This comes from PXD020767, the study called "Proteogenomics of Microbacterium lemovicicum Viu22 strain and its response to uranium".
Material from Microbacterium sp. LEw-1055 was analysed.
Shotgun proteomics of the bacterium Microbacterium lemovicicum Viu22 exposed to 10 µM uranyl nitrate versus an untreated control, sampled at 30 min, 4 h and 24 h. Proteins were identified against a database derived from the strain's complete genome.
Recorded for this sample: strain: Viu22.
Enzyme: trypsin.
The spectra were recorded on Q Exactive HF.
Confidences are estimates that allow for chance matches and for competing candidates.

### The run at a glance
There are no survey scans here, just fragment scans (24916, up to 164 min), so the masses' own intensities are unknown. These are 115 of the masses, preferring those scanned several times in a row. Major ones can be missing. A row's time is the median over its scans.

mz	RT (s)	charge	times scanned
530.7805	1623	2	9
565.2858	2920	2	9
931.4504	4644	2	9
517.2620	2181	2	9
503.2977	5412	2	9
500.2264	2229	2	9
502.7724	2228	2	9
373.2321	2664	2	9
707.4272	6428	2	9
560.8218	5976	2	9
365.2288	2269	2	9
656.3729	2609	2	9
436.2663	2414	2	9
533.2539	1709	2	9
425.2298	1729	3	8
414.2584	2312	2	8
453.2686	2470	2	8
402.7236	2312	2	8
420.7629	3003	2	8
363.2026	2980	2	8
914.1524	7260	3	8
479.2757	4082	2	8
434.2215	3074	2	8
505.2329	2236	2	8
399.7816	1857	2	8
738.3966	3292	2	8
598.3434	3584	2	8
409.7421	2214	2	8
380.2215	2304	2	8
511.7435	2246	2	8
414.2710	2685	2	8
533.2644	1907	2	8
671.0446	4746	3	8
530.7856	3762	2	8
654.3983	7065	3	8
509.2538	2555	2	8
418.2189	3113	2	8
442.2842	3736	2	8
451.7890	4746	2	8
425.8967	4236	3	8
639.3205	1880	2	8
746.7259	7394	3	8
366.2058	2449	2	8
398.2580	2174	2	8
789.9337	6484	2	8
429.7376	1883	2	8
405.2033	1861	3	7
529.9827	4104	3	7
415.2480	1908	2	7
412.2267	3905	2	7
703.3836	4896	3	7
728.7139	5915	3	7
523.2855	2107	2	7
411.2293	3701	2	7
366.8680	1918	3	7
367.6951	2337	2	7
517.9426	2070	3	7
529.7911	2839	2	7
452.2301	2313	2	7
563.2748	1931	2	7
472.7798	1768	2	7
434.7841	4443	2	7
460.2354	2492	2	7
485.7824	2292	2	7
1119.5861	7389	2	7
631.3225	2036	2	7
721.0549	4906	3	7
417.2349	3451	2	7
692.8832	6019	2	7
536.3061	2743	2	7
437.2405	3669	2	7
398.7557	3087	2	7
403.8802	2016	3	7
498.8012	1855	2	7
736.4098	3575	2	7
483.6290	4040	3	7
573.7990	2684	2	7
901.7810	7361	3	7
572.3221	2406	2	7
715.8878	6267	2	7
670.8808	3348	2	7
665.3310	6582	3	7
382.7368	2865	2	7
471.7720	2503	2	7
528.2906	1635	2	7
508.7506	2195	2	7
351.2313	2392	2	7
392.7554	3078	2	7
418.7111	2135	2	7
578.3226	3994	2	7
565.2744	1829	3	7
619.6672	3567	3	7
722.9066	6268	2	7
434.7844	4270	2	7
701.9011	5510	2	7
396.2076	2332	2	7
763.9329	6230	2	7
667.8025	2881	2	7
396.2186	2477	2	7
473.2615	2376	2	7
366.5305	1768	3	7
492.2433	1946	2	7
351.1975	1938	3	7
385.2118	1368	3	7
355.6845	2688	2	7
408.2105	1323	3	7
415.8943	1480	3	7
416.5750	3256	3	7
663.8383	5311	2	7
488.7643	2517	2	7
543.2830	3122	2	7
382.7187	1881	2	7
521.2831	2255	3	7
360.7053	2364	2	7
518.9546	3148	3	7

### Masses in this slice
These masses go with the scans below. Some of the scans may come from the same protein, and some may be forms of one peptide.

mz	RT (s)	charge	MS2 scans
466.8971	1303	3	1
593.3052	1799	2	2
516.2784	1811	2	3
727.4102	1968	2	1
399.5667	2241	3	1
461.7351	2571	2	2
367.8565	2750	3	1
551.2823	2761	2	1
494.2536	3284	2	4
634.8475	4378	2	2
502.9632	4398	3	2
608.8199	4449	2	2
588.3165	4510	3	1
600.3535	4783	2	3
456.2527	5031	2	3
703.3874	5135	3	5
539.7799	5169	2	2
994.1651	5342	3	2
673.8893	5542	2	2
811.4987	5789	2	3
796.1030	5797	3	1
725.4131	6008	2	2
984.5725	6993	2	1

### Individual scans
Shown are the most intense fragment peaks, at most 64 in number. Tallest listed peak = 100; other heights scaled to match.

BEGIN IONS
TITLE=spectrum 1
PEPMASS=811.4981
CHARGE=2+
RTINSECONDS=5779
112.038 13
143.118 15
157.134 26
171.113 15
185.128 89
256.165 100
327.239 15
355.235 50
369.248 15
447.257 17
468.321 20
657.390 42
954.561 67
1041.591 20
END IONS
Labelled peaks: 256.165: b3, 185.128: b2, 954.561: y9, 355.235: b4, 657.390: y6, 157.134: a2, 468.321: b5, 1041.591: y10, 447.257: y4, 143.118: internal-AV-CO, 327.239: a4, 171.113: internal-AV
Best candidate: ALAVLLSPVTPIATQK (high)

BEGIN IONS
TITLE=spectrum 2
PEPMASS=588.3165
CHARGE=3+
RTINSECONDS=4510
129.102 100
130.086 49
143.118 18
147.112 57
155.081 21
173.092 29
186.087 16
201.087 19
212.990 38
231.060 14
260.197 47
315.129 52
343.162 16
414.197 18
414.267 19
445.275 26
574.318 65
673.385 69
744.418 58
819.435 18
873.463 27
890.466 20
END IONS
Labelled peaks: 129.102: y1-H2O, 673.385: y6, 574.318: y5, 744.418: y7, 147.112: y1, 315.129: internal-ENA, 130.086: y1-NH3, 260.197: y2, 173.092: internal-TA, 873.463: y8, 445.275: y4, 155.081: internal-TA-H2O, 890.466: b9, 201.087: internal-AE, 414.267: b4, 414.197: internal-AVEN, 819.435: b8, 186.087: internal-NA, 343.162: internal-VEN
Best candidate: KTALFNSGAEAVENAIK (high)

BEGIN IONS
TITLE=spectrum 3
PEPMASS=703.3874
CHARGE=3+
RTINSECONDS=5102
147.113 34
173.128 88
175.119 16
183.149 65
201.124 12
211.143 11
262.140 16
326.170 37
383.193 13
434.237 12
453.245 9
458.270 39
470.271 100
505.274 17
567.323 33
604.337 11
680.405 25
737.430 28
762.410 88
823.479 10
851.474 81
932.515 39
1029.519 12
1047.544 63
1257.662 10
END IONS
Labelled peaks: 470.271: b4, 173.128: internal-TV-CO, 762.410: y8, 851.474: b8, 183.149: internal-PL-CO, 1047.544: y11, 932.515: y10, 326.170: internal-DPL, 567.323: b5, 737.430: b7, 680.405: b6, 505.274: y5, 175.119: y1, 383.193: internal-DPLG, 1029.519: y11-H2O, 201.124: internal-TV, 434.237: y4, 211.143: internal-PL, 604.337: y6, 1257.662: y13, 823.479: a8, 453.245: b4-NH3
Best candidate: RVVDPLGNPIDGLGTVATTGR (high)

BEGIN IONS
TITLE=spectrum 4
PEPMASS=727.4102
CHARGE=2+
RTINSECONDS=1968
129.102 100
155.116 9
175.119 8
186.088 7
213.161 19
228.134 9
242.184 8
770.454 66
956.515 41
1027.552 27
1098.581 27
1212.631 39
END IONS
Labelled peaks: 770.454: y7, 956.515: y9, 1212.631: y12, 1098.581: y11, 1027.552: y10, 228.134: internal-LN, 175.119: y1, 242.184: b2, 186.088: internal-NA
Best candidate: KLNAAGEPIQGTVR (fairly high)

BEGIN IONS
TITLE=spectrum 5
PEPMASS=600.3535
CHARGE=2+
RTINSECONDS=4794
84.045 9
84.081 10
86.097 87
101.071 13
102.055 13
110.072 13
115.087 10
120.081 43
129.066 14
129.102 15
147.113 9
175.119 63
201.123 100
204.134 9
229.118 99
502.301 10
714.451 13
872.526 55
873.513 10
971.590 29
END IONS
Labelled peaks: 201.123: a2, 229.118: b2, 86.097: L/I immonium, 175.119: y1, 872.526: y8, 971.590: y9, 714.451: y6, 102.055: E immonium, 502.301: y4, 84.045: E-H2O immonium
Best candidate: VEVGTIVVLDR (high)
Protein: 50S ribosomal protein L21 (RSA3_01885, A0A147FBK9, Microbacterium testaceum)

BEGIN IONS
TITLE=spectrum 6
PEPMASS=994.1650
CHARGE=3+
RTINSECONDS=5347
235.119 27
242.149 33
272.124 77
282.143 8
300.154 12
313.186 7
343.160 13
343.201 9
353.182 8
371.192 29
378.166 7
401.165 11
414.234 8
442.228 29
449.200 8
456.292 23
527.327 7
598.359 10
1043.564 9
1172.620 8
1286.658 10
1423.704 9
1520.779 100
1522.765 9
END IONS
Labelled peaks: 1520.779: y15, 272.124: internal-AEA, 242.149: b3, 371.192: b4, 442.228: b5, 235.119: internal-PH, 456.292: y4, 300.154: internal-VAE, 401.165: internal-EGVD, 1286.658: y13, 598.359: y6, 1423.704: y14, 1043.564: y11, 282.143: internal-VAE-H2O, 353.182: b4-H2O, 414.234: a5, 449.200: internal-DVYA, 1172.620: y12, 378.166: internal-DVY, 527.327: y5
Best candidate: AVAEAVEGVDVYAWPHNETSTGVAAPIAR (fairly high)

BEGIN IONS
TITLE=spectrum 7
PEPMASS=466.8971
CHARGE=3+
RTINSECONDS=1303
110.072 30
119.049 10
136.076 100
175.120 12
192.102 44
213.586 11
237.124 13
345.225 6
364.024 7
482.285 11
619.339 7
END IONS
Labelled peaks: 136.076: Y immonium, 110.072: H immonium, 237.124: a2, 175.120: y1, 482.285: y4, 619.339: y5, 345.225: y3
Best candidate: YTSDLAEHHAVR (fairly high)
Protein: Glycine cleavage system protein T (NMQ05_11875, A0ACD4B2Q3, Microbacterium maritypicum)

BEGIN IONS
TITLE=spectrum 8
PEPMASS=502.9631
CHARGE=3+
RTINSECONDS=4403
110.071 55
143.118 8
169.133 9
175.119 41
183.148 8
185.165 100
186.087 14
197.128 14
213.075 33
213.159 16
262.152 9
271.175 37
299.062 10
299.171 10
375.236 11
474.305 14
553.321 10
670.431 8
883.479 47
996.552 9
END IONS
Labelled peaks: 185.165: a2, 110.071: H immonium, 883.479: y9, 175.119: y1, 271.175: y2-NH3, 213.159: b2, 186.087: internal-GAG, 299.171: internal-GAGL, 553.321: y5, 996.552: y10
Best candidate: IVGAGLLGSSVGHALR (fairly high)

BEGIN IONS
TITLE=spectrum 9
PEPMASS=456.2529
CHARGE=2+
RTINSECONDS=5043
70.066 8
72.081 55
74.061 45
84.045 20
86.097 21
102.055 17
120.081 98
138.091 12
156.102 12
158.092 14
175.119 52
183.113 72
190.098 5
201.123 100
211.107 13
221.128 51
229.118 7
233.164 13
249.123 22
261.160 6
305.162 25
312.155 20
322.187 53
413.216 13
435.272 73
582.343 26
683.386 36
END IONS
Labelled peaks: 201.123: a2, 120.081: F immonium, 435.272: y3, 72.081: V immonium, 322.187: y2, 175.119: y1, 221.128: internal-TF-CO, 74.061: T immonium, 683.386: y5, 582.343: y4, 305.162: y2-NH3, 249.123: internal-TF, 86.097: L/I immonium, 84.045: E-H2O immonium, 312.155: b3-H2O, 102.055: a1, 158.092: y1-NH3, 233.164: internal-FL-CO, 211.107: b2-H2O, 229.118: b2, 261.160: internal-FL
Best candidate: EVTFLFR (high)
Protein: a variant or close relative of Aspartate--tRNA ligase (aspS, A0A147F8X5, Microbacterium testaceum)

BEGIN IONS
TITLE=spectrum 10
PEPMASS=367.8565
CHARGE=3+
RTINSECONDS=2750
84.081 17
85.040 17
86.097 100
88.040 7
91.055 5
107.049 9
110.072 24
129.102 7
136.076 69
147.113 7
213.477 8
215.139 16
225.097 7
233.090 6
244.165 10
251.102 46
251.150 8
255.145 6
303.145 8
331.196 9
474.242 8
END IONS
Labelled peaks: 86.097: L/I immonium, 136.076: Y immonium, 251.102: a2, 110.072: H immonium, 84.081: K-NH3 immonium, 244.165: y2, 331.196: y3, 251.150: internal-LH, 147.113: y1, 129.102: y1-H2O, 225.097: internal-HS, 88.040: a1
Best candidate: DYIELHSPK (medium) / DYIEIHSPK (very low)
I/L variants: identical fragment masses.
Protein: a variant or close relative of Aspartate--tRNA ligase (aspS, A0A147F8X5, Microbacterium testaceum), if the peptide is right

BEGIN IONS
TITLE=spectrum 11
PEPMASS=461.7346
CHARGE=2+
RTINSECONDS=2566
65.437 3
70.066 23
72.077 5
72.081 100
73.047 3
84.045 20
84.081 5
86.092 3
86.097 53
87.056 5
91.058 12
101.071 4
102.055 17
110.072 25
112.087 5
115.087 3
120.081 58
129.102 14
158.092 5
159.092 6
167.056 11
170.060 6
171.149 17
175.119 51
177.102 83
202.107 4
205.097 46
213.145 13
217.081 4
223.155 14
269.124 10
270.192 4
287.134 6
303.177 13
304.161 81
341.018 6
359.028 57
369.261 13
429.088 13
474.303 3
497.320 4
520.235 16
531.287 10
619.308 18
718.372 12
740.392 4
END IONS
Labelled peaks: 72.081: V immonium, 177.102: a2, 304.161: b3, 120.081: F immonium, 175.119: y1, 205.097: b2, 84.045: E-H2O immonium, 619.308: b6, 102.055: E immonium, 520.235: y4, 718.372: y6, 287.134: y2-NH3, 112.087: R-NH3 immonium, 158.092: y1-NH3, 217.081: internal-TD
Best candidate: GFVVTDER (high)

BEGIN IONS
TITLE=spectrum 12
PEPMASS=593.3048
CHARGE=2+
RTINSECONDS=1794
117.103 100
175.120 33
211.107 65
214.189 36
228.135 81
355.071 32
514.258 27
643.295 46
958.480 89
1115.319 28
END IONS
Labelled peaks: 958.480: y8, 228.135: b2, 211.107: b2-NH3, 643.295: y5, 175.120: y1, 514.258: y4
Best candidate: VQTTLEHAMR (fairly high)
Protein: Aspartate--tRNA ligase (aspS, A0A147F8X5, Microbacterium testaceum)

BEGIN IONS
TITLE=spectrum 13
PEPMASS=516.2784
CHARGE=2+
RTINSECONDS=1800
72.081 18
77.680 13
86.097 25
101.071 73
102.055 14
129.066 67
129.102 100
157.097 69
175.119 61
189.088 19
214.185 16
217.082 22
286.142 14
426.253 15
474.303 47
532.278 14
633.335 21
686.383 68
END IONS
Labelled peaks: 129.102: a2, 101.071: Q immonium, 157.097: b2, 129.066: internal-GA, 175.119: y1, 86.097: L/I immonium, 633.335: y6, 72.081: V immonium, 532.278: y5, 286.142: b3, 102.055: E immonium
Best candidate: GVEITTGAQR (high)
Protein: Aspartate--tRNA ligase (aspS, A0A147F8X5, Microbacterium testaceum)

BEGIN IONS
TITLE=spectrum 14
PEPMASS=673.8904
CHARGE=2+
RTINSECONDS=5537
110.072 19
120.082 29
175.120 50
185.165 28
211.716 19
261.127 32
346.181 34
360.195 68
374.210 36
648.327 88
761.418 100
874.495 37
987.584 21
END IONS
Labelled peaks: 761.418: y7, 648.327: y6, 360.195: b3, 175.120: y1, 874.495: y8, 374.210: internal-LM[Oxidation]L, 261.127: internal-LM[Oxidation], 185.165: a2, 987.584: y9
Best candidate: VLM[Oxidation]LLLGESSIR (fairly high)
Protein: Aspartate--tRNA ligase (aspS, A0A147F8X5, Microbacterium testaceum)

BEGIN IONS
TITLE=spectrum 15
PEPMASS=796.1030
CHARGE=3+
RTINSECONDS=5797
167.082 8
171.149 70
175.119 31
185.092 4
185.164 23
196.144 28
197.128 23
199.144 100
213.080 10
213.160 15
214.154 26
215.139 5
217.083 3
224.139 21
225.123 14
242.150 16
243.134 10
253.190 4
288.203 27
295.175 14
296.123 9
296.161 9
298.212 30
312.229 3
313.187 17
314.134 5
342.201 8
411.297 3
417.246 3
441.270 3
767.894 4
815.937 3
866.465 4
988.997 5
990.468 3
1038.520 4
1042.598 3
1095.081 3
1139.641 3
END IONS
Labelled peaks: 199.144: b2, 171.149: a2, 175.119: y1, 298.212: b3, 185.164: internal-VL-CO, 242.150: internal-AAV, 213.160: internal-VL, 225.123: internal-LE-H2O, 243.134: internal-LE, 342.201: internal-VLE, 215.139: internal-LE-CO, 866.465: y17++, 312.229: internal-VVL, 441.270: internal-VVLE, 815.937: y16++, 217.083: internal-DT, 411.297: b4, 1139.641: y11-NH3
Best candidate: VVVLEDTSTTGQSALAAVEALRR (fairly high)

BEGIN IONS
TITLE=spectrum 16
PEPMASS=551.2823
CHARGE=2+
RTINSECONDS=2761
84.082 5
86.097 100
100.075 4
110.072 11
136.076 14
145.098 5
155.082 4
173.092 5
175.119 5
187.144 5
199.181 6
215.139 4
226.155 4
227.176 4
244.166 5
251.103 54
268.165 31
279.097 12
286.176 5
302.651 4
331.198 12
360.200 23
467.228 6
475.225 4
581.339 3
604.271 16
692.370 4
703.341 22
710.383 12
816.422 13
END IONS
Labelled peaks: 86.097: L/I immonium, 251.103: a2, 136.076: Y immonium, 279.097: b2, 331.198: y3, 710.383: y6, 110.072: H immonium, 467.228: internal-ELHS, 244.166: y2, 84.082: K-NH3 immonium, 226.155: y2-H2O, 692.370: y6-H2O, 581.339: y5
Best candidate: DYIELHSPK (fairly high) / DYIEIHSPK (very low)
I/L variants: identical fragment masses.
Protein: a variant or close relative of Aspartate--tRNA ligase (aspS, A0A147F8X5, Microbacterium testaceum)
Probably mixed in: ATLLVEDGQR (2+), giving 173.092: b2, 175.119: y1, 286.176: b3, 360.200: y3, 475.225: y4, 604.271: y5, 703.341: y6, 816.422: y7

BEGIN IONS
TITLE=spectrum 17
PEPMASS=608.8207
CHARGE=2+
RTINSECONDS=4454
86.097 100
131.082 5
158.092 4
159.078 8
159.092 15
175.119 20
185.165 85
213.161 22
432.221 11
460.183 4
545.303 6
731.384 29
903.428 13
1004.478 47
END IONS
Labelled peaks: 86.097: L/I immonium, 185.165: a2, 1004.478: y8, 731.384: y5, 213.161: b2, 175.119: y1, 159.092: W immonium, 903.428: y7, 432.221: y3, 159.078: internal-TG, 545.303: y4, 131.082: internal-TG-CO, 158.092: y1-NH3, 460.183: internal-TGDW
Best candidate: LVTGDWLQER (high)

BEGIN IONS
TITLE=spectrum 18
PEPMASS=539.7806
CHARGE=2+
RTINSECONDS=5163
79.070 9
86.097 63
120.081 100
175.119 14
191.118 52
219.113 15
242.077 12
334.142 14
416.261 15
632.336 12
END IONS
Labelled peaks: 120.081: F immonium, 86.097: L/I immonium, 191.118: a2, 219.113: b2, 416.261: y4, 175.119: y1, 334.142: b3, 632.336: y6
Best candidate: AFDLTDALGR (high)

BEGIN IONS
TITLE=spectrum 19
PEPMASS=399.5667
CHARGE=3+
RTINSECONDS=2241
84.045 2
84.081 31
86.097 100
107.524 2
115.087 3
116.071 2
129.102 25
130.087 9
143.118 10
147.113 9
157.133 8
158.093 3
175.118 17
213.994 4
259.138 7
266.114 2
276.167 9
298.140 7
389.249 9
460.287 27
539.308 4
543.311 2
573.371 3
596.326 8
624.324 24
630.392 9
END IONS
Labelled peaks: 86.097: L/I immonium, 460.287: y4, 624.324: b7, 175.118: y1, 389.249: y3, 630.392: y6, 276.167: y2, 596.326: a7, 259.138: y2-NH3, 158.093: y1-NH3, 573.371: y5
Best candidate: RNAGPAGIALTR (high)

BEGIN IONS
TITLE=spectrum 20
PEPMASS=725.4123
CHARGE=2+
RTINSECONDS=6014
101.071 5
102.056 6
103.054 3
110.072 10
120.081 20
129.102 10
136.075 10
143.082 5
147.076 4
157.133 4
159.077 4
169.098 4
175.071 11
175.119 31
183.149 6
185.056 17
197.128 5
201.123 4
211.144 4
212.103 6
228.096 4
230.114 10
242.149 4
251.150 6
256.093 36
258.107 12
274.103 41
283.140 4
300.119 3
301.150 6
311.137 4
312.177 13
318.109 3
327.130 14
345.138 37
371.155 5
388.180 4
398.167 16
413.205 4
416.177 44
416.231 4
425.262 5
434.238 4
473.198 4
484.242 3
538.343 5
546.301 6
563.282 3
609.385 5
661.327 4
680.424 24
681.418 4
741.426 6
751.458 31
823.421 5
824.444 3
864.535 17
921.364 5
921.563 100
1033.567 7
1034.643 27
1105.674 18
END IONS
Labelled peaks: 921.563: y9, 416.177: b5, 274.103: b3, 345.138: b4, 256.093: b3-H2O, 175.119: y1, 751.458: y7, 1034.643: y10, 680.424: y6, 1105.674: y11, 185.056: b2-H2O, 864.535: y8, 398.167: b5-H2O, 327.130: b4-H2O, 312.177: y2, 175.071: a2, 110.072: H immonium, 230.114: internal-SAA, 212.103: internal-SAA-H2O, 301.150: internal-SAAA, 251.150: internal-LH, 143.082: internal-AA, 425.262: y3, 823.421: b10-H2O, 538.343: y4, 609.385: y5, 242.149: internal-AIG, 159.077: internal-SA, 388.180: a5
Best candidate: DSAAAIGLAAAILHR (high)

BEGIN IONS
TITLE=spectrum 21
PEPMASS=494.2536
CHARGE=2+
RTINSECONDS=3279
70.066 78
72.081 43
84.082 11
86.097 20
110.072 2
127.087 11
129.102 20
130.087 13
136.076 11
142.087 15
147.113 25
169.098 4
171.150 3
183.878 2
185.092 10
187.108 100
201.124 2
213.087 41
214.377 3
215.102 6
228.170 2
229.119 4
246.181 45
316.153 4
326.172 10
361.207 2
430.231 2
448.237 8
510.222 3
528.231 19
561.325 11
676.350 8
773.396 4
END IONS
Labelled peaks: 187.108: a2, 70.066: P immonium, 246.181: y2, 72.081: V immonium, 213.087: internal-PD, 147.113: y1, 86.097: L/I immonium, 129.102: y1-H2O, 528.231: internal-PDISD, 130.087: y1-NH3, 561.325: y5, 84.082: K-NH3 immonium, 185.092: internal-PD-CO, 326.172: internal-PDI, 676.350: y6, 448.237: y4, 215.102: b2, 316.153: internal-DIS, 229.119: internal-DI, 773.396: y7, 201.124: internal-IS, 361.207: y3, 228.170: y2-H2O, 430.231: y4-H2O
Best candidate: DVPDISDVK (high)

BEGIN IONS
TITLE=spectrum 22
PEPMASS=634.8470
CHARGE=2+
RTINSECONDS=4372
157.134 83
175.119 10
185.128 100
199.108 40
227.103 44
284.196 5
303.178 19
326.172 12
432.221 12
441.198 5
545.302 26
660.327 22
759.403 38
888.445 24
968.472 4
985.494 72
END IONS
Labelled peaks: 185.128: b2, 157.134: a2, 985.494: y9, 227.103: internal-PE, 199.108: internal-PE-CO, 759.403: y7, 545.302: y5, 888.445: y8, 660.327: y6, 303.178: y3, 326.172: internal-VPE, 432.221: y4, 175.119: y1, 284.196: b3, 441.198: internal-PEVD, 968.472: y9-NH3
Best candidate: AIVPEVDIEAGR (high)

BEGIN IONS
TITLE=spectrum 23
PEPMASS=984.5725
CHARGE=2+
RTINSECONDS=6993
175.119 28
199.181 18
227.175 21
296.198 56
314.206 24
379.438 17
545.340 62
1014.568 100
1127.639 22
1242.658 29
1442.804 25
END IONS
Labelled peaks: 1014.568: y10, 545.340: y5, 296.198: b3-H2O, 1242.658: y12, 175.119: y1, 1442.804: y14, 314.206: b3, 1127.639: y11, 227.175: b2, 199.181: a2
Best candidate: LLSLVTVDLPASVDTGVIR (fairly high)

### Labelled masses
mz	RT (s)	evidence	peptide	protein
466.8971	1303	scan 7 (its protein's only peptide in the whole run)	YTSDLAEHHAVR	Glycine cleavage system protein T (A0ACD4B2Q3) (rests on one peptide)
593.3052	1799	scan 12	VQTTLEHAMR	aspS
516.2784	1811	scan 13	GVEITTGAQR	aspS
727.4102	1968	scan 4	KLNAAGEPIQGTVR	-
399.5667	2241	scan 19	RNAGPAGIALTR	-
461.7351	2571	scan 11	GFVVTDER	-
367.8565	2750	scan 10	DYIELHSPK (uncertain)	a variant or close relative of aspS, if the peptide is right
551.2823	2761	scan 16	DYIELHSPK	a variant or close relative of aspS
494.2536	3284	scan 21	DVPDISDVK	-
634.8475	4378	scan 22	AIVPEVDIEAGR	-
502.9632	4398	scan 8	IVGAGLLGSSVGHALR	-
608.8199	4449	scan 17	LVTGDWLQER	-
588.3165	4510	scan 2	KTALFNSGAEAVENAIK	-
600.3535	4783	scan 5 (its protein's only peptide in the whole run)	VEVGTIVVLDR	50S ribosomal protein L21 (A0A147FBK9) (rests on one peptide)
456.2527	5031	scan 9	EVTFLFR	a variant or close relative of aspS
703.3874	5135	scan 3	RVVDPLGNPIDGLGTVATTGR	-
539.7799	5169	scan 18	AFDLTDALGR	-
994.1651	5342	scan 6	AVAEAVEGVDVYAWPHNETSTGVAAPIAR	-
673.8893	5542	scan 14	VLM[Oxidation]LLLGESSIR	aspS
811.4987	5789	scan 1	ALAVLLSPVTPIATQK	-
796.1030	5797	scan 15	VVVLEDTSTTGQSALAAVEALRR	-
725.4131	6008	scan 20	DSAAAIGLAAAILHR	-
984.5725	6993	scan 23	LLSLVTVDLPASVDTGVIR	-

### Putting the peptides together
- Scans 9, 12, 13, 14 and 16: 5 peptides of Aspartate--tRNA ligase (aspS, A0A147F8X5, Microbacterium testaceum) or of its close relatives. Scan 10 may belong here too.